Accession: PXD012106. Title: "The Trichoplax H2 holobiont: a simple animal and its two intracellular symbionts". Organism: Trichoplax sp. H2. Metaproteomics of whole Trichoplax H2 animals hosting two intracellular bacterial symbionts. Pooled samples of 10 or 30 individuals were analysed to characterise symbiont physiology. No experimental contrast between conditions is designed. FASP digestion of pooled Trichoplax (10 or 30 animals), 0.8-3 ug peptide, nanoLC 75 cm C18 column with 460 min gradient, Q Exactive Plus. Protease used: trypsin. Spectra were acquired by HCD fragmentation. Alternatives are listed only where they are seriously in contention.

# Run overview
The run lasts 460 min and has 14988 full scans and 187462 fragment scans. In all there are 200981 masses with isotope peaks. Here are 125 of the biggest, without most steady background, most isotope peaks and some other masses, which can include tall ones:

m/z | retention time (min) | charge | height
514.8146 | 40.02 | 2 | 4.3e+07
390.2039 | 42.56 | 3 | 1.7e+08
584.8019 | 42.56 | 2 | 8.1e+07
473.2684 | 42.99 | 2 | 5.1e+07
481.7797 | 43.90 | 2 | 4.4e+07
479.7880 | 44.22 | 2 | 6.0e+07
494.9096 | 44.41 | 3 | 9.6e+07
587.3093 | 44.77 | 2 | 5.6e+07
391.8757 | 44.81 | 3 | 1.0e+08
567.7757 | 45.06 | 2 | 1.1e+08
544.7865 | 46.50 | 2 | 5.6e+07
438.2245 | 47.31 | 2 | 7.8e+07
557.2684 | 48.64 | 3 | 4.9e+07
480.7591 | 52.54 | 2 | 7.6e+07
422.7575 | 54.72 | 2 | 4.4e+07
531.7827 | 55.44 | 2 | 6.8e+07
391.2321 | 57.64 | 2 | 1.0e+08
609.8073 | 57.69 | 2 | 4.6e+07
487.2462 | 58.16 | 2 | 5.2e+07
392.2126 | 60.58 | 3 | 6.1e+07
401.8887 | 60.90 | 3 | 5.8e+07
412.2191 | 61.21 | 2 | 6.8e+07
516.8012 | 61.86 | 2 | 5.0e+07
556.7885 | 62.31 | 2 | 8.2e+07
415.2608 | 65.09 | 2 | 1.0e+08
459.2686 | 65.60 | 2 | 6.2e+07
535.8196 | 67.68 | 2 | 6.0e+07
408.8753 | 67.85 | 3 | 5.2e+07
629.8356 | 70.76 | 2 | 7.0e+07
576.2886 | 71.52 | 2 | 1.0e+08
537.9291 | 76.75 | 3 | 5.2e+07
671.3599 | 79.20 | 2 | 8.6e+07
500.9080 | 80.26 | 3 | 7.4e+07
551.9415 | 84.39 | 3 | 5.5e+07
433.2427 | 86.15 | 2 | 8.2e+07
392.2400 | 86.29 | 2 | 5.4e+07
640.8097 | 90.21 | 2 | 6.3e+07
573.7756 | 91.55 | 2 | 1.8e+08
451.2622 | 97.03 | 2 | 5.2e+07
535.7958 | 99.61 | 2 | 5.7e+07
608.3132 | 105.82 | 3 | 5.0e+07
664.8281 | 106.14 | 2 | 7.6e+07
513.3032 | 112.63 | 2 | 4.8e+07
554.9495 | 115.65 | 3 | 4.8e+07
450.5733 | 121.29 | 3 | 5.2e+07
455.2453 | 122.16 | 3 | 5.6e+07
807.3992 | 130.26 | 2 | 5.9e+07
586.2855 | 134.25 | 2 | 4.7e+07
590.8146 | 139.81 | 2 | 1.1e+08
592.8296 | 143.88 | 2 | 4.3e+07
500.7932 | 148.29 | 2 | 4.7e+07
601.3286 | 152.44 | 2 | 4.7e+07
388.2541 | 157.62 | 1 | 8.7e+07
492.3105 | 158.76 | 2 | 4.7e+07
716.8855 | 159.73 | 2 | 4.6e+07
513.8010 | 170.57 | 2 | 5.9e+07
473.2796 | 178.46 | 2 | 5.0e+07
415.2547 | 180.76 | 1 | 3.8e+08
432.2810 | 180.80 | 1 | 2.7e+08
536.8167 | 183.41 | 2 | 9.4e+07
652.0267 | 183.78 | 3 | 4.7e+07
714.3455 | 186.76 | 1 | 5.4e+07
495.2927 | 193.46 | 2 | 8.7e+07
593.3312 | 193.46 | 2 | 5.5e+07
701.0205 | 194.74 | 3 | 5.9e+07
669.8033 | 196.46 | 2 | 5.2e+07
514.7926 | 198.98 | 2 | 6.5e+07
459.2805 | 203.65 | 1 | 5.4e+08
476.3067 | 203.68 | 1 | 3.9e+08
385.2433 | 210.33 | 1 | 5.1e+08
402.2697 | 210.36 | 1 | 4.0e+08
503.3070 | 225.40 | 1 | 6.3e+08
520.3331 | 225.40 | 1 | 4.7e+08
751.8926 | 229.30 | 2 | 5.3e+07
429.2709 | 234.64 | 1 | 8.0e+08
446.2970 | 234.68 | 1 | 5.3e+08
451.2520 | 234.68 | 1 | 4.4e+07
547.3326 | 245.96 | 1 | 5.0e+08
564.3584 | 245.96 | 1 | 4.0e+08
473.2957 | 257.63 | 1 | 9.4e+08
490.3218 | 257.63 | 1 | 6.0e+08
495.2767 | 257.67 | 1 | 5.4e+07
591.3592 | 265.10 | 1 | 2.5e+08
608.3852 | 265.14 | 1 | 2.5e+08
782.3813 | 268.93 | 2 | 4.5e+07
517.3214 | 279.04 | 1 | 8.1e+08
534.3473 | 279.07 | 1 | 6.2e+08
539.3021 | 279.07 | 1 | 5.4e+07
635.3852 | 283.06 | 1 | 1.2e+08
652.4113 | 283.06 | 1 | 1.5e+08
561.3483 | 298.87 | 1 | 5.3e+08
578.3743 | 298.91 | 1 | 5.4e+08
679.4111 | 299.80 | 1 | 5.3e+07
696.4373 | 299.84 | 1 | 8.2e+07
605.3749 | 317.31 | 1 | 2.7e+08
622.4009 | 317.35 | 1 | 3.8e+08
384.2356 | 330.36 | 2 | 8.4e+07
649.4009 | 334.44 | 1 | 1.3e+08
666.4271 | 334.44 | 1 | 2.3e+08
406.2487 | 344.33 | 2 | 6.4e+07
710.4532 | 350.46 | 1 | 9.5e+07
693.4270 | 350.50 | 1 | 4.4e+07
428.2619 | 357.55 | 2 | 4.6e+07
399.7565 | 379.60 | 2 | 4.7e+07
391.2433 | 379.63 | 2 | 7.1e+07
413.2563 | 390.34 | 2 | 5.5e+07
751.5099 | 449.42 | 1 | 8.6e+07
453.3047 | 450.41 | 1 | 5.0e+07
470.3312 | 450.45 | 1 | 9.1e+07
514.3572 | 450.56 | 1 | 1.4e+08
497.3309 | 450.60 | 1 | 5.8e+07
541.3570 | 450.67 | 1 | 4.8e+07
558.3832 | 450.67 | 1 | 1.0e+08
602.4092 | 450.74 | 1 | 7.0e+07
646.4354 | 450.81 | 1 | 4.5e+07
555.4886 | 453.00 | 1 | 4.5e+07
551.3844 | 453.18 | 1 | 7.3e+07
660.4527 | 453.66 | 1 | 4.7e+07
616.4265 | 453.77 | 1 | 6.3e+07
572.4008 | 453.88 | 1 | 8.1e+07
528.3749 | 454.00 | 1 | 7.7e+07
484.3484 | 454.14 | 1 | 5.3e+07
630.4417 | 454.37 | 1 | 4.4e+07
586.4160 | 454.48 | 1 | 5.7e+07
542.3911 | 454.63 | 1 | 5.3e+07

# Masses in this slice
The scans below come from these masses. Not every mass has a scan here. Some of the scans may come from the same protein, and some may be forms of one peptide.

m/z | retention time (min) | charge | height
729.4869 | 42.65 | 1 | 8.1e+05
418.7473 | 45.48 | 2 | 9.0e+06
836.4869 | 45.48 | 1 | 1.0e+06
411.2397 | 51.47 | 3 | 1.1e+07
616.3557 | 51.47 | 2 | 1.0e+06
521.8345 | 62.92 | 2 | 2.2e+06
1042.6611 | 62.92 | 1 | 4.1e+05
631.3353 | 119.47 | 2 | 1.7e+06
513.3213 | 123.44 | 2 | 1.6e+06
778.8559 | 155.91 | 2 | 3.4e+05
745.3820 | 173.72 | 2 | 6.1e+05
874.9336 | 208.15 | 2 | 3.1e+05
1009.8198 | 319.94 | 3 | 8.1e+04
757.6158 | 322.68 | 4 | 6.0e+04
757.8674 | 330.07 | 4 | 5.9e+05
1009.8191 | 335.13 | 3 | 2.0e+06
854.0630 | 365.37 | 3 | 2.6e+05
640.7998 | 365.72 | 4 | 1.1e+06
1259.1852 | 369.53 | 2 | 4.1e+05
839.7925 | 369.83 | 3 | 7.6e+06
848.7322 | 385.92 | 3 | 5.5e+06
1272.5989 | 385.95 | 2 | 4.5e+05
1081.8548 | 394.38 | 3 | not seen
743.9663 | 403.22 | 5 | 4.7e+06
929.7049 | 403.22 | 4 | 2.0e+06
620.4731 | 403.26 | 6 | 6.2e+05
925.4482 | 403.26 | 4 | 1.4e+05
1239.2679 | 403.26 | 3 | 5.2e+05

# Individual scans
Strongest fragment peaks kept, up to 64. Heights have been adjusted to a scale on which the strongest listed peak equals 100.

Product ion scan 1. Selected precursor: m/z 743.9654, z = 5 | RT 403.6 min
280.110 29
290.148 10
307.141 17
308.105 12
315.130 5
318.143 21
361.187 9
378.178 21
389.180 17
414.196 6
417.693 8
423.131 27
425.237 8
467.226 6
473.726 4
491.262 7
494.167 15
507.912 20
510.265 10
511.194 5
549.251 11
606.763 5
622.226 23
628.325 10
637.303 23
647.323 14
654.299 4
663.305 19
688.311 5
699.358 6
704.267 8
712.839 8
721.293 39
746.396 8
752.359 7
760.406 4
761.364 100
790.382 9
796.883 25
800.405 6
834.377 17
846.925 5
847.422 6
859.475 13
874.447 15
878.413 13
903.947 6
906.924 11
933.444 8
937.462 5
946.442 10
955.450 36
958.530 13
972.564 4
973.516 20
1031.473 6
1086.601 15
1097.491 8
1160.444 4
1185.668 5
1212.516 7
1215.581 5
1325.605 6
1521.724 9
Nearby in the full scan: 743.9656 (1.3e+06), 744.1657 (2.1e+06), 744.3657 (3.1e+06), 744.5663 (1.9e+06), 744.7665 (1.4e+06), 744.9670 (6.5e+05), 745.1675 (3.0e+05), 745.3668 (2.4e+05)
Peaks accounted for:
y2	307.141
y3	378.178
y4	491.262
y5	628.325
y6	699.358
y7	800.405
y8	937.462
y9	1097.491
y9^2+	549.251
y10	1212.516
y10^2+	606.763
y11	1325.605
y11^2+	663.305
y12^2+	712.839
y13	1521.724
y13^2+	761.364
y13^3+	507.912
y14^2+	796.883
y15^2+	878.413
y16^2+	906.924
y17^2+	955.450
y17^3+	637.303
b2	308.105
b3	423.131
b4	494.167
b5	622.226
b6	721.293
b7	834.377
b8	933.444
b14^2+	790.382
b15^2+	846.925
b16^2+	903.947
y11-18^2+	654.299
y13-18^2+	752.359
y17-18^2+	946.442
b6-17	704.267
a2	280.110
internal DAQ	315.130
internal PGY	318.143
internal PGYA	389.180
internal DAQV	414.196
internal PVLD	425.237
internal PGQIN	510.265
b15^2+ isotope	847.422
Likeliest peptide: C[Carbamidomethyl]FDAQVIVLNHPGQINPGYAPVLDC[Carbamidomethyl]HTAHIAC[Carbamidomethyl]K, very strong, 99%
From: Elongation factor 1-alpha (TRIADDRAFT_36635, B3S9Z1, Trichoplax adhaerens)

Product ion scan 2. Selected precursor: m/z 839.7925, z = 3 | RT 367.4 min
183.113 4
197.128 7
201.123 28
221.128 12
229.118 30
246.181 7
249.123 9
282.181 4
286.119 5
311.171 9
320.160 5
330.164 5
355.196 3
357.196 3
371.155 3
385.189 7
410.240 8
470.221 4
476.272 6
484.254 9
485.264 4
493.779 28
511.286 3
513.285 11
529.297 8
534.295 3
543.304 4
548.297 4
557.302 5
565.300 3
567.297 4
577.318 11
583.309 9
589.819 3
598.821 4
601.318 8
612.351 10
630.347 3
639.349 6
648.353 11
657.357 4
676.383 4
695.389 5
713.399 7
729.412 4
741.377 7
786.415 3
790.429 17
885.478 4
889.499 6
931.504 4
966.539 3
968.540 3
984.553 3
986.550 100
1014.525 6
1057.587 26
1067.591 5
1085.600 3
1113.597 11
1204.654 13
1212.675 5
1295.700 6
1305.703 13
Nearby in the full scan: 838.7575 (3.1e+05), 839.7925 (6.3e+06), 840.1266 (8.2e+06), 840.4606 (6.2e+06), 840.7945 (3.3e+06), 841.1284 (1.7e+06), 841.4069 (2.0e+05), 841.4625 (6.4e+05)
Peaks accounted for:
y2	246.181
y4	476.272
y5	577.318
y6	676.383
y7	790.429
y8	889.499
y9	986.550
y9^2+	493.779
y10	1057.587
y10^2+	529.297
y11	1204.654
y12	1305.703
b2	229.118
b3	330.164
b6	601.318
b7	729.412
b10	1014.525
b11	1113.597
b11^2+	557.302
b13^2+	657.357
y9-18	968.540
y9-17^2+	485.264
y21-18^2+	1085.600
b5-18	470.221
b6-18	583.309
b11-18^2+	548.297
b13-18	1295.700
b13-18^2+	648.353
a2	201.123
internal PV	197.128
internal TF-28	221.128
internal TF	249.123
internal PGM	286.119
internal PVN	311.171
internal TFA	320.160
internal PGMV	385.189
internal PVNV	410.240
internal PGMVV	484.254
internal PVNVT	511.286
Likeliest peptide: VETGTIKPGMVVTFAPVNVTTEVK, very strong, 99%
From: Elongation factor 1-alpha (TRIADDRAFT_36635, B3S9Z1, Trichoplax adhaerens)

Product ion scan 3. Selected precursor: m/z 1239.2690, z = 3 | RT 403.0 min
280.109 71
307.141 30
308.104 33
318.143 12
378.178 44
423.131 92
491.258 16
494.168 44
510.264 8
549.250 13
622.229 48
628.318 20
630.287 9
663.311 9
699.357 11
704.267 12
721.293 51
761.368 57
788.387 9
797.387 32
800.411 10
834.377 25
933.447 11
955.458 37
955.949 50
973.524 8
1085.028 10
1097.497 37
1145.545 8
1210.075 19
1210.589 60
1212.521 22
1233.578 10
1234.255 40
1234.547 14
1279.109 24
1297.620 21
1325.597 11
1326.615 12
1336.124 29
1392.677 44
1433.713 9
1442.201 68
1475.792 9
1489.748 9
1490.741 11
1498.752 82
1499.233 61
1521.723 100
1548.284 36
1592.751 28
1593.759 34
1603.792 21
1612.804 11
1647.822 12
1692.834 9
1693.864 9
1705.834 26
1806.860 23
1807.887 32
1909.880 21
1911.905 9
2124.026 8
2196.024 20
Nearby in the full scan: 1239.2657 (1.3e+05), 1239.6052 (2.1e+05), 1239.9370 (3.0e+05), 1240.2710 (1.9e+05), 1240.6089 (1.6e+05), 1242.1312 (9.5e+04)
Same neutral mass as scan 1, in a different charge state. Recurring here: that scan's y9, y9^2+, y10, y11, y11^2+, y13, y13^2+ and y17^2+.
Peaks accounted for:
y2	307.141
y3	378.178
y4	491.258
y5	628.318
y6	699.357
y7	800.411
y9	1097.497
y9^2+	549.250
y10	1212.521
y11	1325.597
y11^2+	663.311
y13	1521.723
y13^2+	761.368
y14	1592.751
y17	1909.880
y17^2+	955.458
y22^2+	1210.075
b2	308.104
b3	423.131
b4	494.168
b5	622.229
b6	721.293
b7	834.377
b8	933.447
b11	1297.620
b15	1692.834
b16	1806.860
b19	2124.026
y24-18^2+	1326.615
y27-17^2+	1489.748
b6-17	704.267
b13-18	1433.713
a2	280.109
p-17^3+	1233.578
internal PGY	318.143
internal PGQIN	510.264
y14 isotope	1593.759
Likeliest peptide: C[Carbamidomethyl]FDAQVIVLNHPGQINPGYAPVLDC[Carbamidomethyl]HTAHIAC[Carbamidomethyl]K, very strong, 99%
From: Elongation factor 1-alpha (TRIADDRAFT_36635, B3S9Z1, Trichoplax adhaerens)

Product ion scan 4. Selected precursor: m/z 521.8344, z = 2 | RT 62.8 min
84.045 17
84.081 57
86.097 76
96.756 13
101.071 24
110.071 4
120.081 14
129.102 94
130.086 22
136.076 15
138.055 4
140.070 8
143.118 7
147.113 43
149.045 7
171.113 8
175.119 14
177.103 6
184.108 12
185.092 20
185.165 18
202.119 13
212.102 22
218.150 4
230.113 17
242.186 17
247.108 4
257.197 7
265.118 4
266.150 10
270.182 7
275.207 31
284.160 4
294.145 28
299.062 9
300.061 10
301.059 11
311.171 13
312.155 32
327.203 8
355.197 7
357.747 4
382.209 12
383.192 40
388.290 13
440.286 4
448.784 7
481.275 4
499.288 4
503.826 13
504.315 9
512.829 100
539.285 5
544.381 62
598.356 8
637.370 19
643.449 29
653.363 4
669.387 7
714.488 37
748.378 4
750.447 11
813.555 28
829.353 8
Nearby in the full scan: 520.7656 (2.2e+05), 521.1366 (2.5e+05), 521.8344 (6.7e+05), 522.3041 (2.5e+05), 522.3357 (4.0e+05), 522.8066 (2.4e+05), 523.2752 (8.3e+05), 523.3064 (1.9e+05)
Peaks accounted for:
y1	147.113
y2	275.207
y3	388.290
y5	544.381
y6	643.449
y7	714.488
y7^2+	357.747
y8	813.555
b2	230.113
b5	499.288
b9^2+	448.784
y1-18	129.102
y1-17	130.086
y2-18	257.197
b2-18	212.102
b3-18	311.171
b3-17	312.155
b4-18	382.209
b4-17	383.192
b5-18	481.275
b6-17	539.285
b7-18	637.370
b8-18	750.447
a1	101.071
a2	202.119
p-18^2+	512.829
internal VA-28	143.118
internal VA	171.113
internal IK	242.186
internal VAV	270.182
internal VAVG	327.203
imm. Q-17	84.045
imm. K-17	84.081
imm. L/I	86.097
Likeliest peptide: QTVAVGVIKK, very strong, 99%
From: Elongation factor 1-alpha (TRIADDRAFT_36635, B3S9Z1, Trichoplax adhaerens)

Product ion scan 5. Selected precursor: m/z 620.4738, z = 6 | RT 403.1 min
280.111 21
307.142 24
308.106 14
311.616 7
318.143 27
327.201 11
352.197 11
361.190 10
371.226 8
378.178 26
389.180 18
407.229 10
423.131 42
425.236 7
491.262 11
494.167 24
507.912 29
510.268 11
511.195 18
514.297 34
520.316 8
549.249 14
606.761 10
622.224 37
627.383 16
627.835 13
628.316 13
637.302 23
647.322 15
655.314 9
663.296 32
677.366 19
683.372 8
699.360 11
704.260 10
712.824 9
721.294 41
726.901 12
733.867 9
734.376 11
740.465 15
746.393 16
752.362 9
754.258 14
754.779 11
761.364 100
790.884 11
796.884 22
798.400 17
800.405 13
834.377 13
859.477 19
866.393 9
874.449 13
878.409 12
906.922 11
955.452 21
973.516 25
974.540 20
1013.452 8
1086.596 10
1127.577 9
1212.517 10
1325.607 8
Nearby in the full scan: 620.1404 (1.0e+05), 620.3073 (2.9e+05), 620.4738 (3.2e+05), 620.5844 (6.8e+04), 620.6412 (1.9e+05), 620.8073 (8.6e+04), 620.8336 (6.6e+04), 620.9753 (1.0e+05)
Peaks accounted for:
y2	307.142
y3	378.178
y4	491.262
y5	628.316
y6	699.360
y7	800.405
y9^2+	549.249
y10	1212.517
y10^2+	606.761
y11	1325.607
y13^2+	761.364
y13^3+	507.912
y14^2+	796.884
y15^2+	878.409
y16^2+	906.922
y17^2+	955.452
y17^3+	637.302
b2	308.106
b3	423.131
b4	494.167
b5	622.224
b6	721.294
b7	834.377
y13-18^2+	752.362
b6-17	704.260
a2	280.111
internal PGY	318.143
internal VLN	327.201
internal PGYA	389.180
internal PVLD	425.236
internal PGQIN	510.268
Likeliest peptide: C[Carbamidomethyl]FDAQVIVLNHPGQINPGYAPVLDC[Carbamidomethyl]HTAHIAC[Carbamidomethyl]K as its M+2 isotope, strong, 90%; C[Carbamidomethyl]FDAQVIVLN[Deamidated]HPGQINPGYAPVLDC[Carbamidomethyl]HTAHIAC[Carbamidomethyl]K as its M+1 isotope, very weak, 5%
The extra dalton could be deamidation or an isotope peak.
From: Elongation factor 1-alpha (TRIADDRAFT_36635, B3S9Z1, Trichoplax adhaerens)

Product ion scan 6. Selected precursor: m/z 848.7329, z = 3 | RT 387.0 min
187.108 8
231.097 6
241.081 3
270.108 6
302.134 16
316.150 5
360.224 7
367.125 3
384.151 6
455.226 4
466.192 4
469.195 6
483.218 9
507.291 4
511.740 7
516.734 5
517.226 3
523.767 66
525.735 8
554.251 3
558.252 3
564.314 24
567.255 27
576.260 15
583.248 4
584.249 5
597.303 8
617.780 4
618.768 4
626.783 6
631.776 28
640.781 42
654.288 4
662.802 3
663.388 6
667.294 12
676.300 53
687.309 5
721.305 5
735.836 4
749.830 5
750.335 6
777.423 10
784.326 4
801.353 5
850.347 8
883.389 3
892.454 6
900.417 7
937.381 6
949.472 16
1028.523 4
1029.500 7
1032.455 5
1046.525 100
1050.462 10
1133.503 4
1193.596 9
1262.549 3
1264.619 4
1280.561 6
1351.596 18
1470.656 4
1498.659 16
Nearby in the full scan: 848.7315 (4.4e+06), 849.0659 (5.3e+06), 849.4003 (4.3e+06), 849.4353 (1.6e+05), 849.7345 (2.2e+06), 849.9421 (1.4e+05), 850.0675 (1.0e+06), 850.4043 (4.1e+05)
Peaks accounted for:
y3	360.224
y4	507.291
y5	564.314
y6	663.388
y7	777.423
y8	892.454
y9	949.472
y10	1046.525
y10^2+	523.767
y11	1193.596
y11^2+	597.303
y12	1264.619
b2	187.108
b3	316.150
b5	584.249
b6	721.305
b7	850.347
b8	937.381
b8^2+	469.195
b9	1050.462
b9^2+	525.735
b10^2+	576.260
b11	1280.561
b11^2+	640.781
b12	1351.596
b12^2+	676.300
b13	1498.659
b13^2+	749.830
y10-18	1028.523
y10-17	1029.500
b9-18	1032.455
b9-18^2+	516.734
b10-18	1133.503
b10-18^2+	567.255
b11-18	1262.549
b11-18^2+	631.776
b12-18^2+	667.294
internal TE	231.097
internal PGD	270.108
internal TEA	302.134
internal PGDN	384.151
internal PGDNV	483.218
b13^2+ isotope	750.335
Likeliest peptide: SVEMHHESLTEAFPGDNVGFNVK, very strong, 99%
From: Elongation factor 1-alpha (TRIADDRAFT_36635, B3S9Z1, Trichoplax adhaerens)

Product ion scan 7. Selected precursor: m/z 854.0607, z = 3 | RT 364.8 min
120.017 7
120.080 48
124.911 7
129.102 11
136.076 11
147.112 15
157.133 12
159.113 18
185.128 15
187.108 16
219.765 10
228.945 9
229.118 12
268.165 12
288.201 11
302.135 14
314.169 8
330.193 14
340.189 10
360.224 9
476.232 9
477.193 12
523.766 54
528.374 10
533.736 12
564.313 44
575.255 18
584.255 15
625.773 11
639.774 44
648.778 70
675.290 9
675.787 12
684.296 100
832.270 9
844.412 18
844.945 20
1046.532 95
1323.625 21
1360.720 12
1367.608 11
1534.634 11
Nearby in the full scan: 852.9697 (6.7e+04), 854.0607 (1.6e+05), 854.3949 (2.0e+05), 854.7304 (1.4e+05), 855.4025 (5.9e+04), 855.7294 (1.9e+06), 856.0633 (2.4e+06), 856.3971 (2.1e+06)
Relative to scan 6, the neutral mass is about 15.98 Da heavier. Shared peaks include that scan's b2, y3, y5, y10 and y10^2+. Moved by the same mass, divided by the ion's charge: scan 6's b8^2+ to 477.193, b9^2+ to 533.736, b10^2+ to 584.255, b11^2+ to 648.778, b12 to 1367.608.
Peaks accounted for:
y1	147.112
y3	360.224
y5	564.313
y10	1046.532
y10^2+	523.766
b2	187.108
b8^2+	477.193
b9^2+	533.736
b10^2+	584.255
b11^2+	648.778
b12	1367.608
b12^2+	684.296
y1-18	129.102
b10-18^2+	575.255
b11-18^2+	639.774
b12-18^2+	675.290
a2	159.113
internal VE	229.118
internal TEA	302.135
imm. F	120.080
b12-18^2+ isotope	675.787
Likeliest peptide: SVEM[Oxidation]HHESLTEAFPGDNVGFNVK, strong, 90%
From: Elongation factor 1-alpha (TRIADDRAFT_36635, B3S9Z1, Trichoplax adhaerens)

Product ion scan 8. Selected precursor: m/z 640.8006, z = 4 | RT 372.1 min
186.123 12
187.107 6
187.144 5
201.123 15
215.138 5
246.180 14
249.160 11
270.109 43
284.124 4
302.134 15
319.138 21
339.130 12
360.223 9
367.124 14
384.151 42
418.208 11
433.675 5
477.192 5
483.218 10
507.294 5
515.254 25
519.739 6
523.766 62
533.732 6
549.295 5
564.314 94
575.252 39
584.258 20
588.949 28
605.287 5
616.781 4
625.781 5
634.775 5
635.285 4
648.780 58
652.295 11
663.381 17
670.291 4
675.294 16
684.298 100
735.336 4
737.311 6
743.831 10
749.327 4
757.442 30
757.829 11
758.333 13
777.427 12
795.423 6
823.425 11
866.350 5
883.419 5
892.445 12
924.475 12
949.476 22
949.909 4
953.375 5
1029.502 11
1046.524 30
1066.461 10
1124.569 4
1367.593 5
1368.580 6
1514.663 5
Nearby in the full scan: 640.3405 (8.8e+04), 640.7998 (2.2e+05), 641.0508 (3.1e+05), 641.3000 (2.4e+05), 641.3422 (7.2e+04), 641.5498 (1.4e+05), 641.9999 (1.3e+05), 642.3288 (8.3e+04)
The same neutral mass as scan 7, in a different charge state, but 7 min later. Recurring here: that scan's b10^2+, b11^2+, b12, b12^2+, y3, y5, y10 and y10^2+.
Peaks accounted for:
y2	246.180
y3	360.223
y4	507.294
y5	564.314
y6	663.381
y7	777.427
y8	892.445
y9	949.476
y10	1046.524
y10^2+	523.766
b2	187.107
b6	737.311
b7	866.350
b7^2+	433.675
b8	953.375
b8^2+	477.192
b9	1066.461
b9^2+	533.732
b10^2+	584.258
b11^2+	648.780
b12	1367.593
b12^2+	684.298
b13	1514.663
b13^2+	757.829
y10-17	1029.502
y10-17^2+	515.254
b10-18^2+	575.252
b12-18^2+	675.294
internal LT-28	187.144
internal SL	201.123
internal LT	215.138
internal PGD	270.109
internal TEA-18	284.124
internal TEA	302.134
internal GFN	319.138
internal PGDN	384.151
internal NVGF	418.208
internal PGDNV	483.218
b13^2+ isotope	758.333
Likeliest peptide: SVEM[Oxidation]HHESLTEAFPGDNVGFNVK, very strong, 99%
From: Elongation factor 1-alpha (TRIADDRAFT_36635, B3S9Z1, Trichoplax adhaerens)

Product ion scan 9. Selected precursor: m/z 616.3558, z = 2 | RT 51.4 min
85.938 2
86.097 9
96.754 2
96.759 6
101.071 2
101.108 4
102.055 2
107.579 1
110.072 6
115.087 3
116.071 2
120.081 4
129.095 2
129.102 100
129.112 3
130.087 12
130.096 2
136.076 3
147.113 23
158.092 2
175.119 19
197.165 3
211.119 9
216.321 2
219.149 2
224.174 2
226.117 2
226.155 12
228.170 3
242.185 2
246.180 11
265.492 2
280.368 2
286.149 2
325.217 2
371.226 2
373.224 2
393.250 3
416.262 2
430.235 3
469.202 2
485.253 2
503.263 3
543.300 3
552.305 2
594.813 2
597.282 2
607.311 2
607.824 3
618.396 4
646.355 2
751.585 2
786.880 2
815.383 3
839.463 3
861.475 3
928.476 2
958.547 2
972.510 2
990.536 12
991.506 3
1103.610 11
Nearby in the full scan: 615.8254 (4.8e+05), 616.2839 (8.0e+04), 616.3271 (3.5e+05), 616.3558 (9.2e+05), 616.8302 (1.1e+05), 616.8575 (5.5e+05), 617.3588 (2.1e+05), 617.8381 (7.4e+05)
Peaks accounted for:
y1	147.113
y2	246.180
y3	393.250
y5	618.396
y7	861.475
y8	990.536
y9	1103.610
y9^2+	552.305
b2	242.185
b3	371.226
b7	839.463
b9^2+	543.300
y1-18	129.102
y1-17	130.087
y2-18	228.170
y8-18	972.510
b2-18	224.174
b5-17	597.282
b8-17^2+	485.253
a1	101.108
internal PKF	373.224
imm. L/I	86.097
imm. E	102.055
imm. F	120.081
Likeliest peptide: KLEENPKFVK, very strong, 99%
From: Elongation factor 1-alpha (TRIADDRAFT_36635, B3S9Z1, Trichoplax adhaerens)

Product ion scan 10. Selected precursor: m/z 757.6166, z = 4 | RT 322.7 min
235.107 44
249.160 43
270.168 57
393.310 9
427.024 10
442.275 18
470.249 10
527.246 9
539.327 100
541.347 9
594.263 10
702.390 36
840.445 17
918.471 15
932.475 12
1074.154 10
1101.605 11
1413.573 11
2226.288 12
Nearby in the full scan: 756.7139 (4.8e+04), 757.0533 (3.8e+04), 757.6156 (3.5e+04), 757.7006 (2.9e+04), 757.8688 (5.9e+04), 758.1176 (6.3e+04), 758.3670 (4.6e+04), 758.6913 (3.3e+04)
Peaks accounted for:
y4	442.275
y5	539.327
y5^2+	270.168
y6	702.390
y8	918.471
b6-18	527.246
Likeliest peptide: SGDATIATLTPSKPMC[Carbamidomethyl]VESYSEYPPLGR, weak, 60%
From: Elongation factor 1-alpha (TRIADDRAFT_36635, B3S9Z1, Trichoplax adhaerens), if the peptide is right

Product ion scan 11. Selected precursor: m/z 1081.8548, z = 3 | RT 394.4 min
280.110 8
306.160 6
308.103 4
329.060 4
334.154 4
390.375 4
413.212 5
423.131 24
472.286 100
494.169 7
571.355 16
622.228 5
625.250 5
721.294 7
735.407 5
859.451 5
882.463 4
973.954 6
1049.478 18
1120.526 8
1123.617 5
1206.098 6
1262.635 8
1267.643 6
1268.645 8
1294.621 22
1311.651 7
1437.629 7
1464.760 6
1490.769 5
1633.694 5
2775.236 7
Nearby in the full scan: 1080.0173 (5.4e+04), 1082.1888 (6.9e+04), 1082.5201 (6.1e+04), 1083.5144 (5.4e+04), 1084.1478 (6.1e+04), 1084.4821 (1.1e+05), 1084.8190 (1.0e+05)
Relative to scan 3, the neutral mass is about 472.24 Da lighter. The peaks in common include scan 3's b2, b3, b4, b5 and b6. Shifted by that mass, divided by the ion's charge: that scan's y9 to 625.250 (y5 here), y13 to 1049.478 (y9 here), y14 to 1120.526 (y10 here), y17 to 1437.629 (y13 here), y22^2+ to 973.954 (y18^2+ here).
Peaks accounted for:
y5	625.250
y9	1049.478
y10	1120.526
y13	1437.629
y18^2+	973.954
y24^2+	1311.651
b2	308.103
b3	423.131
b4	494.169
b5	622.228
b6	721.294
a2	280.110
internal GQIN	413.212
Likeliest peptide: C[Carbamidomethyl]FDAQVIVLNHPGQINPGYAPVLDC[Carbamidomethyl]HTAH, strong, 90%
From: Elongation factor 1-alpha (TRIADDRAFT_36635, B3S9Z1, Trichoplax adhaerens)

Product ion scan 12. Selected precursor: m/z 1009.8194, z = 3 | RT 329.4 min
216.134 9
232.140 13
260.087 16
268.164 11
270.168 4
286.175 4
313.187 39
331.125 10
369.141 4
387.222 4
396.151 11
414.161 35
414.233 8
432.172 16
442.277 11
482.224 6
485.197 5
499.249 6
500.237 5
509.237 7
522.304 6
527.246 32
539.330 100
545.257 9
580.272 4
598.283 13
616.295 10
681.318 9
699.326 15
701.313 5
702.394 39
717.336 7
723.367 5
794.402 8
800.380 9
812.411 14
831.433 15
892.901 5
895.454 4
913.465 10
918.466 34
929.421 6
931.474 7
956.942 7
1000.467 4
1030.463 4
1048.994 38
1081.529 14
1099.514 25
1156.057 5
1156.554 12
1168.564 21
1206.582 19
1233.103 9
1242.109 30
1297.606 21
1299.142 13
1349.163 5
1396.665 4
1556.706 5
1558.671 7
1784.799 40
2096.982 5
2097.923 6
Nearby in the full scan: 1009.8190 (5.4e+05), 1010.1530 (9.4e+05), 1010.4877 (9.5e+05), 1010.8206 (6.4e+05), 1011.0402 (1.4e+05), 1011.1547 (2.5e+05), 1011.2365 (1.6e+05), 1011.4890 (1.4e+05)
Peaks accounted for:
y2	232.140
y4	442.277
y5	539.330
y5^2+	270.168
y6	702.394
y7	831.433
y8	918.466
y9	1081.529
y10	1168.564
y11	1297.606
y12	1396.665
y13	1556.706
y15	1784.799
y15^2+	892.901
y16^2+	956.942
y17^2+	1000.467
y18	2096.982
y18^2+	1048.994
y19^2+	1099.514
y20^2+	1156.057
y21^2+	1206.582
y22^2+	1242.109
y24^2+	1349.163
b3	260.087
b4	331.125
b5	432.172
b6	545.257
b7	616.295
b8	717.336
b10	931.474
y5-17	522.304
y22-18^2+	1233.103
b5-18	414.161
b6-18	527.246
b7-18	598.283
b8-18	699.326
b9-18	812.411
b10-18	913.465
internal SK	216.134
internal PLG	268.164
internal ATI	286.175
internal PSK	313.187
internal TIAT	387.222
internal TPSK	414.233
internal PSKPMC[Carbamidomethyl]	701.313
y20^2+ isotope	1156.554
Likeliest peptide: SGDATIATLTPSKPMC[Carbamidomethyl]VESYSEYPPLGR, very strong, 99%
From: Elongation factor 1-alpha (TRIADDRAFT_36635, B3S9Z1, Trichoplax adhaerens)

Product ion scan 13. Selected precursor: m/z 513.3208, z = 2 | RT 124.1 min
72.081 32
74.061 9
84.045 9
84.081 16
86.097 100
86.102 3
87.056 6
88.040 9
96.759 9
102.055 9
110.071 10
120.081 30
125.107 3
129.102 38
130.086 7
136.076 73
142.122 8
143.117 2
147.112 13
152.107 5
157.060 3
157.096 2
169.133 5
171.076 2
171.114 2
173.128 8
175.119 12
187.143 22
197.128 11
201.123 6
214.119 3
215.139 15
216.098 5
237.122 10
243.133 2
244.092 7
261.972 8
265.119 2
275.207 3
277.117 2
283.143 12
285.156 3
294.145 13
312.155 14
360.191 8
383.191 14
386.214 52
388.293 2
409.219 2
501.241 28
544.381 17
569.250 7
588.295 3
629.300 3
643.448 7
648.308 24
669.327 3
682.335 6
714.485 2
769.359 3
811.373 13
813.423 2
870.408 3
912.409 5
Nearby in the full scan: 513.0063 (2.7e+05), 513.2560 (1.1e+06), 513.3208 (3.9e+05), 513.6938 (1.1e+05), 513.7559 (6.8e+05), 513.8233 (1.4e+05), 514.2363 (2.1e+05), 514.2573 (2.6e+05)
Relative to scan 4, the neutral mass is about 17.03 Da lighter. Shared peaks include that scan's y1, y2, y3, y5, y6 and y7.
Peaks accounted for:
y1	147.112
y2	275.207
y3	388.293
y5	544.381
y6	643.448
y7	714.485
b3	312.155
b4	383.191
y1-18	129.102
y1-17	130.086
b3-18	294.145
a1	84.045
imm. V	72.081
imm. T	74.061
imm. K-17	84.081
imm. L/I	86.097
Likeliest peptide: [Gln->pyro-Glu]-QTVAVGVIKK, very strong, 99%
From: Elongation factor 1-alpha (TRIADDRAFT_36635, B3S9Z1, Trichoplax adhaerens)

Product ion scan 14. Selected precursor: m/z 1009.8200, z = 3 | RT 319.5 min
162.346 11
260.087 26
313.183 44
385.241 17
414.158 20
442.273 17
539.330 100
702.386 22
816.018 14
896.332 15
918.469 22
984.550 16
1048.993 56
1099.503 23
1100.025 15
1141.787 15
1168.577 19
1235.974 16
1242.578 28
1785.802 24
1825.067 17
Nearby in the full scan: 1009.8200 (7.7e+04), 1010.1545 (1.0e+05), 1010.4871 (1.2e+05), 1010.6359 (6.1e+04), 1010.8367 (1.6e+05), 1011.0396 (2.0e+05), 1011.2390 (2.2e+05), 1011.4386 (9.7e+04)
Same precursor as scan 12, but 10 min earlier. Shared peaks include scan 12's b3, y4, y5, y6, y8, y10, y18^2+ and y19^2+.
Peaks accounted for:
y4	442.273
y5	539.330
y6	702.386
y8	918.469
y10	1168.577
y18^2+	1048.993
y19^2+	1099.503
b3	260.087
b5-18	414.158
Likeliest peptide: SGDATIATLTPSKPMC[Carbamidomethyl]VESYSEYPPLGR, strong, 90%
From: Elongation factor 1-alpha (TRIADDRAFT_36635, B3S9Z1, Trichoplax adhaerens)

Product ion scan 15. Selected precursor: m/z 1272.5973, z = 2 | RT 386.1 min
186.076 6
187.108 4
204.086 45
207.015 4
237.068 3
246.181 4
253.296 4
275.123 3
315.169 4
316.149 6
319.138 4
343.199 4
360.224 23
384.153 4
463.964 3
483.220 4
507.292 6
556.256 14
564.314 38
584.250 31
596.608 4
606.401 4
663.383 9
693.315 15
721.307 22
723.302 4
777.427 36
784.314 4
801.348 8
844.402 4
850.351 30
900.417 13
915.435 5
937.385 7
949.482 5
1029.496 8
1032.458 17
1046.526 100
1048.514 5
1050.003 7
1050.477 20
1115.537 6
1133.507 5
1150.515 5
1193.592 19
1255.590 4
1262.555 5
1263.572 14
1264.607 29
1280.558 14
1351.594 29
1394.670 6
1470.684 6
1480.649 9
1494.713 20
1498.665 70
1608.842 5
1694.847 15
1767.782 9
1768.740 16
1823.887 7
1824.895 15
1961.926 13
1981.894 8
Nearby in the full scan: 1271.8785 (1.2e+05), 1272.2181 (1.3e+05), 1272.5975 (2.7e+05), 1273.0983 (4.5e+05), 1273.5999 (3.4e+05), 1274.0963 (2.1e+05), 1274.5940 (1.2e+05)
Same neutral mass as scan 6, in a different charge state. Recurring here: that scan's y3, y4, y5, y6, y7, y9, y10 and y11.
Peaks accounted for:
y2	246.181
y3	360.224
y4	507.292
y5	564.314
y6	663.383
y7	777.427
y9	949.482
y10	1046.526
y11	1193.592
y14	1494.713
y16	1694.847
y17	1823.887
b2	187.108
b3	316.149
b5	584.250
b6	721.307
b7	850.351
b8	937.385
b9	1050.477
b11	1280.558
b12	1351.594
b13	1498.665
y3-17	343.199
y10-17	1029.496
b9-18	1032.458
b10-18	1133.507
b11-18	1262.555
b13-18	1480.649
a5	556.256
a6	693.315
internal HH	275.123
internal GFN	319.138
internal PGDN	384.153
internal PGDNV	483.220
y17 isotope	1824.895
Likeliest peptide: SVEMHHESLTEAFPGDNVGFNVK, very strong, 99%
From: Elongation factor 1-alpha (TRIADDRAFT_36635, B3S9Z1, Trichoplax adhaerens)

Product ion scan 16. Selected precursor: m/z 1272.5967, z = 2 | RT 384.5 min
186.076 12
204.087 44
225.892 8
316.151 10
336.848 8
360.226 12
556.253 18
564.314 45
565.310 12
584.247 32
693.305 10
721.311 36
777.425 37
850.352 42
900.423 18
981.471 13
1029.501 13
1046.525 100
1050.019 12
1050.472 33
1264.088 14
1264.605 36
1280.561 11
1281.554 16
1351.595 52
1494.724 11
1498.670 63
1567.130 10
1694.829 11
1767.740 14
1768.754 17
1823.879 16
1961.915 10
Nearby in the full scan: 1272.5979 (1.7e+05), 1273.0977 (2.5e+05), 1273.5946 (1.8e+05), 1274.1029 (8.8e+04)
The same precursor as scan 15, but 2 min earlier. Shared peaks include that scan's b13, y3, y5, y7, y10, y14, y16 and y17.
Peaks accounted for:
y3	360.226
y5	564.314
y7	777.425
y10	1046.525
y14	1494.724
y16	1694.829
y17	1823.879
b3	316.151
b5	584.247
b6	721.311
b7	850.352
b9	1050.472
b11	1280.561
b12	1351.595
b13	1498.670
y10-17	1029.501
a5	556.253
p-17^2+	1264.088
b11 isotope	1281.554
Likeliest peptide: SVEMHHESLTEAFPGDNVGFNVK, very strong, 99%
From: Elongation factor 1-alpha (TRIADDRAFT_36635, B3S9Z1, Trichoplax adhaerens)

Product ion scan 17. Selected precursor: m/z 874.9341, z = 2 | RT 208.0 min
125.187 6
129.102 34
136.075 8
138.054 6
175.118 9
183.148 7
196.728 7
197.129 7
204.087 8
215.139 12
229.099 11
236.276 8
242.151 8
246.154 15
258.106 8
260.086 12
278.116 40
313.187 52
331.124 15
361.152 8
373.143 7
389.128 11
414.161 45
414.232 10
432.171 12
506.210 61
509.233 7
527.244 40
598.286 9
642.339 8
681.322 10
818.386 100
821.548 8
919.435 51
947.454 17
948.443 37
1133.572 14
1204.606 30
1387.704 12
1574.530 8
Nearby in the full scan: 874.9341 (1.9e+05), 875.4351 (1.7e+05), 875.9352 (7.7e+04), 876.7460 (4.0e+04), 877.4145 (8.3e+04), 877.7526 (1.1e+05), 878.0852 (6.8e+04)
Relative to scan 12, the neutral mass is about 1278.58 Da lighter. The peaks in common include that scan's b3, b4 and b5. Shifted by that mass: that scan's y13 to 278.116 (y2 here), y15 to 506.210 (y4 here), y18 to 818.386 (y7 here).
Peaks accounted for:
y2	278.116
y4	506.210
y7	818.386
y8	919.435
y10	1133.572
y11	1204.606
b3	260.086
b4	331.124
b5	432.171
b5-18	414.161
b6-18	527.244
b7-18	598.286
internal TI-18	197.129
internal TI	215.139
internal PM	229.099
internal PSK	313.187
internal PMC[Carbamidomethyl]	389.128
internal TPSK	414.232
Likeliest peptide: SGDATIATLTPSKPMC[Carbamidomethyl]V, very strong, 99%
From: Elongation factor 1-alpha (TRIADDRAFT_36635, B3S9Z1, Trichoplax adhaerens)

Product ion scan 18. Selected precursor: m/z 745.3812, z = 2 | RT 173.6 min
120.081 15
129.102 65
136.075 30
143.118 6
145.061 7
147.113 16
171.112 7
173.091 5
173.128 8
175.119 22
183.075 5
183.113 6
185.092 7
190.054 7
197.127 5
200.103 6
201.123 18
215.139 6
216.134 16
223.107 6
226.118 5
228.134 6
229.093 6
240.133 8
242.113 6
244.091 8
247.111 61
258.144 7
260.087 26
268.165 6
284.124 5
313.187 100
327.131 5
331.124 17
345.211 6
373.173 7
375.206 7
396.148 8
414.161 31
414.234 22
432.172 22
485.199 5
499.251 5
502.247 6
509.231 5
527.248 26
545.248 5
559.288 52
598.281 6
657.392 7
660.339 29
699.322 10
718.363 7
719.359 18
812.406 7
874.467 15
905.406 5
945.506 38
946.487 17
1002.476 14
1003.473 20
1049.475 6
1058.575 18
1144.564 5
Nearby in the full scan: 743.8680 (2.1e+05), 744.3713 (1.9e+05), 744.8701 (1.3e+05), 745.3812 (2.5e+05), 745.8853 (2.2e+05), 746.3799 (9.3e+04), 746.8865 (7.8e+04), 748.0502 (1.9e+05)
Relative to scan 17, the neutral mass is about 259.11 Da lighter. The peaks in common include scan 17's b3, b4 and b5. Shifted by that mass: scan 17's y4 to 247.111 (y2 here), y7 to 559.288 (y5 here), y8 to 660.339 (y6 here), y10 to 874.467 (y8 here), y11 to 945.506 (y9 here).
Peaks accounted for:
y2	247.111
y3	375.206
y5	559.288
y6	660.339
y8	874.467
y9	945.506
b2	145.061
b3	260.087
b4	331.124
b5	432.172
b5-18	414.161
b6-18	527.248
b7-18	598.281
b8-18	699.322
b9-18	812.406
internal GDA	244.091
internal PSK	313.187
internal TPSK	414.234
Likeliest peptide: SGDATIATLTPSKPM, very strong, 99%
From: Elongation factor 1-alpha (TRIADDRAFT_36635, B3S9Z1, Trichoplax adhaerens)

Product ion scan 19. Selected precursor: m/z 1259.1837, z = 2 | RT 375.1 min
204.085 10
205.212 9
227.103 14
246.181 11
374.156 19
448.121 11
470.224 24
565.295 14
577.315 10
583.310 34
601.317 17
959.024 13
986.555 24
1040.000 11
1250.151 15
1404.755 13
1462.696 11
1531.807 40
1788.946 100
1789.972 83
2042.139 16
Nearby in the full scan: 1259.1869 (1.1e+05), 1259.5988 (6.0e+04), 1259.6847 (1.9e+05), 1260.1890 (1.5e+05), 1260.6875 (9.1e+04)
The same neutral mass as scan 2, in a different charge state, but 8 min later. Recurring here: scan 2's b6, y2, y5 and y9.
Peaks accounted for:
y2	246.181
y5	577.315
y9	986.555
y13	1404.755
y17	1788.946
y18^2+	959.024
b6	601.317
b15	1531.807
b5-18	470.224
b6-18	583.310
Likeliest peptide: VETGTIKPGMVVTFAPVNVTTEVK, strong, 90%
From: Elongation factor 1-alpha (TRIADDRAFT_36635, B3S9Z1, Trichoplax adhaerens)

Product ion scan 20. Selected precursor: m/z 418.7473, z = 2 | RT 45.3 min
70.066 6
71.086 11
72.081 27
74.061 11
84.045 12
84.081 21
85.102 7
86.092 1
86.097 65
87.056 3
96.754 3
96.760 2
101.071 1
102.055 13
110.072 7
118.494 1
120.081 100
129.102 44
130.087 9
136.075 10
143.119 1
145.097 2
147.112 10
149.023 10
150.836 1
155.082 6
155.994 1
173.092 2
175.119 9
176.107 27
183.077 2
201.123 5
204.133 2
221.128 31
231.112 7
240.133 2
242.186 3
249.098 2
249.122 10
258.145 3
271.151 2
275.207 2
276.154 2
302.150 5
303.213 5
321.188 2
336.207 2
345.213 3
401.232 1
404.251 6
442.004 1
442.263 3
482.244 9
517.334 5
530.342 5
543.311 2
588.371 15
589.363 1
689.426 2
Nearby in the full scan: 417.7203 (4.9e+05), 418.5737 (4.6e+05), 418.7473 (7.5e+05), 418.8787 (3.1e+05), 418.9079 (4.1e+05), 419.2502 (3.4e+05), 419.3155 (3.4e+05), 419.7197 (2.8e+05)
Peaks accounted for:
y1	147.112
y2	276.154
y3	404.251
y4	517.334
y5	588.371
y6	689.426
y6^2+	345.213
b2	249.122
y1-18	129.102
y1-17	130.087
y2-18	258.145
y6-18^2+	336.207
b2-18	231.112
b3-18	302.150
a2	221.128
internal TA-28	145.097
internal TA-18	155.082
internal TA	173.092
internal LK	242.186
internal ALKE	442.263
imm. T	74.061
imm. E-18	84.045
imm. K-17	84.081
imm. L/I	86.097
imm. E	102.055
imm. F	120.081
Likeliest peptide: FTALKEK, very strong, 99%
From: Elongation factor 1-alpha (TRIADDRAFT_36635, B3S9Z1, Trichoplax adhaerens)

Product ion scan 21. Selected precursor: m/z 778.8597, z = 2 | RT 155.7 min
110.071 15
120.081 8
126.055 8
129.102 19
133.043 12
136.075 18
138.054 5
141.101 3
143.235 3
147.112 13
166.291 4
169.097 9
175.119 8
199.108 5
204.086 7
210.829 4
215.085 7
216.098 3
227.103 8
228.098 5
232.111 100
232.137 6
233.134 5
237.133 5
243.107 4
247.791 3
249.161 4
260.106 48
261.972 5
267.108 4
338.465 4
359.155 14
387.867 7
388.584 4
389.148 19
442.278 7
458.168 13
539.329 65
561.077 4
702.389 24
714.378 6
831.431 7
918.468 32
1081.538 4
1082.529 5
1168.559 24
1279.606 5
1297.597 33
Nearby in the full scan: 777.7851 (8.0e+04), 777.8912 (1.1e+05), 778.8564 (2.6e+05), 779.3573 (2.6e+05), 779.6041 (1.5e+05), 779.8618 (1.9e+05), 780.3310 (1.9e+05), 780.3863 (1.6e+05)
Relative to scan 12, this peptide measures about 1470.73 Da lighter. The peaks in common include scan 12's y4, y5, y6, y7, y8, y9, y10 and y11.
Peaks accounted for:
y1	175.119
y2	232.137
y4	442.278
y5	539.329
y6	702.389
y7	831.431
y8	918.468
y9	1081.538
y10	1168.559
y11	1297.597
b2	260.106
b3	389.148
y11-18	1279.606
b4-18	458.168
a1	133.043
a2	232.111
imm. Y	136.075
Likeliest peptide: C[Carbamidomethyl]VESYSEYPPLGR, very strong, 99%
From: Elongation factor 1-alpha (TRIADDRAFT_36635, B3S9Z1, Trichoplax adhaerens)

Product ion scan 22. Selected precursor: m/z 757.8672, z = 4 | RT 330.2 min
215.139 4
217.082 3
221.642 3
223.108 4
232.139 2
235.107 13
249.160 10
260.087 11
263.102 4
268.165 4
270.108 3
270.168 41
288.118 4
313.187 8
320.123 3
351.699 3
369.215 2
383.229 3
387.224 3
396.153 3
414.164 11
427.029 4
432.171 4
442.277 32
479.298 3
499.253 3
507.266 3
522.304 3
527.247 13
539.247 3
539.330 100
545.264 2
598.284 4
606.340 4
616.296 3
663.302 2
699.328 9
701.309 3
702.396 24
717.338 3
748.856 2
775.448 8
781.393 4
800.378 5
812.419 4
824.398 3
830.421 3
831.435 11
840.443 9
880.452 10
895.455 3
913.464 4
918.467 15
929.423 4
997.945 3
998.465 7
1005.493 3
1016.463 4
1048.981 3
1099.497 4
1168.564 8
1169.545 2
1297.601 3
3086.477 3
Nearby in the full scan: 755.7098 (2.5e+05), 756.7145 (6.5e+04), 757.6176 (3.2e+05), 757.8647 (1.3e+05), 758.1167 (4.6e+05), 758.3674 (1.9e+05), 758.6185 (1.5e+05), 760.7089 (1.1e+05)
Peaks accounted for:
y2	232.139
y4	442.277
y4^2+	221.642
y5	539.330
y5^2+	270.168
y6	702.396
y6^2+	351.699
y7	831.435
y8	918.467
y10	1168.564
y11	1297.601
y18^2+	1048.981
b3	260.087
b5	432.171
b6	545.264
b7	616.296
b8	717.338
b9	830.421
y5-17	522.304
b5-18	414.164
b6-18	527.247
b7-18	598.284
b8-18	699.328
b9-18	812.419
b10-18	913.464
internal TI	215.139
internal ES	217.082
internal PLG	268.165
internal DAT-18	270.108
internal DAT	288.118
internal PSK	313.187
internal TIAT	387.224
internal PSKPMC[Carbamidomethyl]	701.309
Likeliest peptide: SGDATIATLTPSKPMC[Carbamidomethyl]VESYSEYPPLGR as its M+1 isotope, very strong, 99%
From: Elongation factor 1-alpha (TRIADDRAFT_36635, B3S9Z1, Trichoplax adhaerens)

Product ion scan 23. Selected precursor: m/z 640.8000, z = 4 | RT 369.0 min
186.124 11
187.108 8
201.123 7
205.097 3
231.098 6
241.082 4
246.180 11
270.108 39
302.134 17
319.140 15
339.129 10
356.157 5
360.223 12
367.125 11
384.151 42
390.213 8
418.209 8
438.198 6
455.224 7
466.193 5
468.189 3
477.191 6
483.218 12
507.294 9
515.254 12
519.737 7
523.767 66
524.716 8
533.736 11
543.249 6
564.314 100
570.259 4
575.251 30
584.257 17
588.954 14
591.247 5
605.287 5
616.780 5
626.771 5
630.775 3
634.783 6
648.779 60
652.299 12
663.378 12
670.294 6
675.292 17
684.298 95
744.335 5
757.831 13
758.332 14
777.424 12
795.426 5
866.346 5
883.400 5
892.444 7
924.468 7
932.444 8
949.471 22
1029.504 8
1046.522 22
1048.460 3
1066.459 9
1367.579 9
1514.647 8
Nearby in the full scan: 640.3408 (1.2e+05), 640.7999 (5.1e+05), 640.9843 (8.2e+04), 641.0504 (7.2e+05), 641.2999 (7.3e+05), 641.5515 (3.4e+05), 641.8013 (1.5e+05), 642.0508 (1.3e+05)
The same precursor as scan 8, but 3 min earlier. The peaks in common include that scan's y4, y5, y6, y7, y8, y9, y10 and y10^2+.
Peaks accounted for:
y2	246.180
y3	360.223
y4	507.294
y5	564.314
y6	663.378
y7	777.424
y8	892.444
y9	949.471
y10	1046.522
y10^2+	523.767
b2	187.108
b7	866.346
b8^2+	477.191
b9	1066.459
b9^2+	533.736
b9^3+	356.157
b10^2+	584.257
b11^2+	648.779
b12	1367.579
b12^2+	684.298
b13	1514.647
b13^2+	757.831
y9-17	932.444
y10-17	1029.504
y10-17^2+	515.254
b8-18^2+	468.189
b9-18	1048.460
b10-18^2+	575.251
b12-18^2+	675.292
internal SL	201.123
internal GF	205.097
internal TE	231.098
internal PGD	270.108
internal TEA	302.134
internal GFN	319.140
internal PGDN	384.151
internal NVGF	418.209
internal PGDNV	483.218
b13^2+ isotope	758.332
Likeliest peptide: SVEM[Oxidation]HHESLTEAFPGDNVGFNVK, very strong, 99%
From: Elongation factor 1-alpha (TRIADDRAFT_36635, B3S9Z1, Trichoplax adhaerens)

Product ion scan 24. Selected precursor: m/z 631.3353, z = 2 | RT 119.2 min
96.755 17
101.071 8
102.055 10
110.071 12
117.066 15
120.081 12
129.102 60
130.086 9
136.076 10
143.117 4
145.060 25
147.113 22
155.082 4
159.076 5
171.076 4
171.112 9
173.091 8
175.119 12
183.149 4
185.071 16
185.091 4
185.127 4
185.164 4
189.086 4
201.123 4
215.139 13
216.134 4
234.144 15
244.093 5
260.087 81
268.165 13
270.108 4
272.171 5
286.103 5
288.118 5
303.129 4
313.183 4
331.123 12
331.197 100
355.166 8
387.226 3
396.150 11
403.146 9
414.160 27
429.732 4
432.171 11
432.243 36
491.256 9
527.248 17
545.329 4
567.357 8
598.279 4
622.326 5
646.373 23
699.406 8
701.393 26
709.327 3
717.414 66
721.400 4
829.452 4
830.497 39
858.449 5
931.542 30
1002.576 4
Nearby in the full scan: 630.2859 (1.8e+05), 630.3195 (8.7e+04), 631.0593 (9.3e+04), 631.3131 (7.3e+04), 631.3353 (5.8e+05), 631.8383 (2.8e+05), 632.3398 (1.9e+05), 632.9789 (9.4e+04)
Relative to scan 18, this peptide measures about 228.09 Da lighter. Recurring here: scan 18's b2, b3, b4 and b5. Moved by the same mass: scan 18's y3 to 147.113 (y1 here), y5 to 331.197 (y3 here), y6 to 432.243 (y4 here), y8 to 646.373 (y6 here), y9 to 717.414 (y7 here).
Peaks accounted for:
y1	147.113
y2	234.144
y3	331.197
y4	432.243
y5	545.329
y6	646.373
y7	717.414
y8	830.497
y9	931.542
y10	1002.576
b2	145.060
b3	260.087
b4	331.123
b5	432.171
y1-18	129.102
y1-17	130.086
y2-18	216.134
y3-18	313.183
y7-18	699.406
b5-18	414.160
b6-18	527.248
b7-18	598.279
a2	117.066
a4	303.129
p-18^2+	622.326
internal AT-18	155.082
internal AT	173.091
internal PS	185.091
internal IA	185.127
internal TI	215.139
internal GDA	244.093
internal DAT-18	270.108
internal DAT	288.118
internal TIAT	387.226
Likeliest peptide: SGDATIATLTPSK, very strong, 99%
From: Elongation factor 1-alpha (TRIADDRAFT_36635, B3S9Z1, Trichoplax adhaerens)

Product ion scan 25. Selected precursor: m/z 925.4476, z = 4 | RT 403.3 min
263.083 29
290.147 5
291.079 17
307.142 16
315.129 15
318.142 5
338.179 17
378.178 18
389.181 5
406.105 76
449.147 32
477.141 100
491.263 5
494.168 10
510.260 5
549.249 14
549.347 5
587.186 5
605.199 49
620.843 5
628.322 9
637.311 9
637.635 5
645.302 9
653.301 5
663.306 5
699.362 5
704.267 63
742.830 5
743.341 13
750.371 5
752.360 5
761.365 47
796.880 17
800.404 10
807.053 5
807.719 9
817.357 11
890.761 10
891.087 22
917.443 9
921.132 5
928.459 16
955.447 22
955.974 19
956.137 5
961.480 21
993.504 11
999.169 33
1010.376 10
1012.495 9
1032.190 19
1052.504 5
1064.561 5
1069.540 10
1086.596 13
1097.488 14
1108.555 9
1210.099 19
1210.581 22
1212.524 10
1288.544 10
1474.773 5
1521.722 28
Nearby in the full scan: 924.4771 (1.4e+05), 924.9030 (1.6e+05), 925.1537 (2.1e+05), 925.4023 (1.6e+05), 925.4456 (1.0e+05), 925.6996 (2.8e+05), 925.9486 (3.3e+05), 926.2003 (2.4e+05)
Against scan 3, the neutral mass is about 17.02 Da lighter. Recurring here: that scan's y7, y9, y9^2+, y10, y11^2+, y13, y13^2+ and y17^2+. Shifted by that mass: that scan's b2 to 291.079, b3 to 406.105, b4 to 477.141, b5 to 605.199, b6 to 704.267.
Peaks accounted for:
y2	307.142
y3	378.178
y4	491.263
y5	628.322
y6	699.362
y7	800.404
y9	1097.488
y9^2+	549.249
y10	1212.524
y11^2+	663.306
y13	1521.722
y13^2+	761.365
y14^2+	796.880
y17^2+	955.447
y17^3+	637.311
y22^3+	807.053
y24^3+	890.761
y25^3+	928.459
y26^3+	961.480
y27^3+	999.169
y28^3+	1032.190
b2	291.079
b3	406.105
b4	477.141
b5	605.199
b6	704.267
b7	817.357
y13-18^2+	752.360
b5-18	587.186
a2	263.083
a4	449.147
internal DAQ	315.129
internal PGY	318.142
internal PGYA	389.181
y24^3+ isotope	891.087
Likeliest peptide: C[Pyro-carbamidomethyl]FDAQVIVLNHPGQINPGYAPVLDC[Carbamidomethyl]HTAHIAC[Carbamidomethyl]K, moderate, 75%
From: Elongation factor 1-alpha (TRIADDRAFT_36635, B3S9Z1, Trichoplax adhaerens), if the peptide is right

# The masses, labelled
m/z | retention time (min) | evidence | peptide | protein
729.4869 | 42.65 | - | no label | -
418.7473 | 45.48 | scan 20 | FTALKEK | Elongation factor 1-alpha (B3S9Z1)
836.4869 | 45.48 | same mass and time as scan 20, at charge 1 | FTALKEK | Elongation factor 1-alpha (B3S9Z1)
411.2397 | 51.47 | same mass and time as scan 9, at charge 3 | KLEENPKFVK | Elongation factor 1-alpha (B3S9Z1)
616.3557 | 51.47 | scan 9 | KLEENPKFVK | Elongation factor 1-alpha (B3S9Z1)
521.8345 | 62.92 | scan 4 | QTVAVGVIKK | Elongation factor 1-alpha (B3S9Z1)
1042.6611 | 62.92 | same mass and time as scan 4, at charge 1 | QTVAVGVIKK | Elongation factor 1-alpha (B3S9Z1)
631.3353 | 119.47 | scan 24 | SGDATIATLTPSK | Elongation factor 1-alpha (B3S9Z1)
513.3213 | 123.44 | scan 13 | [Gln->pyro-Glu]-QTVAVGVIKK | Elongation factor 1-alpha (B3S9Z1)
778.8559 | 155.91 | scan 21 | C[Carbamidomethyl]VESYSEYPPLGR | Elongation factor 1-alpha (B3S9Z1)
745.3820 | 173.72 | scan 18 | SGDATIATLTPSKPM | Elongation factor 1-alpha (B3S9Z1)
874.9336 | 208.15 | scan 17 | SGDATIATLTPSKPMC[Carbamidomethyl]V | Elongation factor 1-alpha (B3S9Z1)
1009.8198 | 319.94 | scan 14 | SGDATIATLTPSKPMC[Carbamidomethyl]VESYSEYPPLGR | Elongation factor 1-alpha (B3S9Z1)
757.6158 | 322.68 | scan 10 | SGDATIATLTPSKPMC[Carbamidomethyl]VESYSEYPPLGR (uncertain) | Elongation factor 1-alpha (B3S9Z1), if the peptide is right
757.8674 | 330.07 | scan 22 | SGDATIATLTPSKPMC[Carbamidomethyl]VESYSEYPPLGR as its M+1 isotope | Elongation factor 1-alpha (B3S9Z1)
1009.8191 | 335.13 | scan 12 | SGDATIATLTPSKPMC[Carbamidomethyl]VESYSEYPPLGR | Elongation factor 1-alpha (B3S9Z1)
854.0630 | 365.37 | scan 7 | SVEM[Oxidation]HHESLTEAFPGDNVGFNVK | Elongation factor 1-alpha (B3S9Z1)
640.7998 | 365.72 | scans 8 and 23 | SVEM[Oxidation]HHESLTEAFPGDNVGFNVK | Elongation factor 1-alpha (B3S9Z1)
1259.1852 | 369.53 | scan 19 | VETGTIKPGMVVTFAPVNVTTEVK | Elongation factor 1-alpha (B3S9Z1)
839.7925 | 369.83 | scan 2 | VETGTIKPGMVVTFAPVNVTTEVK | Elongation factor 1-alpha (B3S9Z1)
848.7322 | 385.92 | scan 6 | SVEMHHESLTEAFPGDNVGFNVK | Elongation factor 1-alpha (B3S9Z1)
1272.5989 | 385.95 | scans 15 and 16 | SVEMHHESLTEAFPGDNVGFNVK | Elongation factor 1-alpha (B3S9Z1)
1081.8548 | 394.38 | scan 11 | C[Carbamidomethyl]FDAQVIVLNHPGQINPGYAPVLDC[Carbamidomethyl]HTAH | Elongation factor 1-alpha (B3S9Z1)
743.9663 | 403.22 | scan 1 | C[Carbamidomethyl]FDAQVIVLNHPGQINPGYAPVLDC[Carbamidomethyl]HTAHIAC[Carbamidomethyl]K | Elongation factor 1-alpha (B3S9Z1)
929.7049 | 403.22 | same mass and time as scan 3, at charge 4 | C[Carbamidomethyl]FDAQVIVLNHPGQINPGYAPVLDC[Carbamidomethyl]HTAHIAC[Carbamidomethyl]K | Elongation factor 1-alpha (B3S9Z1)
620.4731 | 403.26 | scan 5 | C[Carbamidomethyl]FDAQVIVLNHPGQINPGYAPVLDC[Carbamidomethyl]HTAHIAC[Carbamidomethyl]K as its M+2 isotope | Elongation factor 1-alpha (B3S9Z1)
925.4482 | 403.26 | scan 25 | C[Pyro-carbamidomethyl]FDAQVIVLNHPGQINPGYAPVLDC[Carbamidomethyl]HTAHIAC[Carbamidomethyl]K (uncertain) | Elongation factor 1-alpha (B3S9Z1), if the peptide is right
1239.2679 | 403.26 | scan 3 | C[Carbamidomethyl]FDAQVIVLNHPGQINPGYAPVLDC[Carbamidomethyl]HTAHIAC[Carbamidomethyl]K | Elongation factor 1-alpha (B3S9Z1)

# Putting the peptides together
- Scans 1, 2, 3, 4, 5, 6, 7, 8, 9, 11, 12, 13, 14, 15, 16, 17, 18, 19, 20, 21, 22, 23 and 24: 12 peptides of Elongation factor 1-alpha (TRIADDRAFT_36635, B3S9Z1, Trichoplax adhaerens). These scans cover residues 267-313, 339-378, 386-423 and 431-440 of its 462 residues. Scans 10 and 25 may belong here too.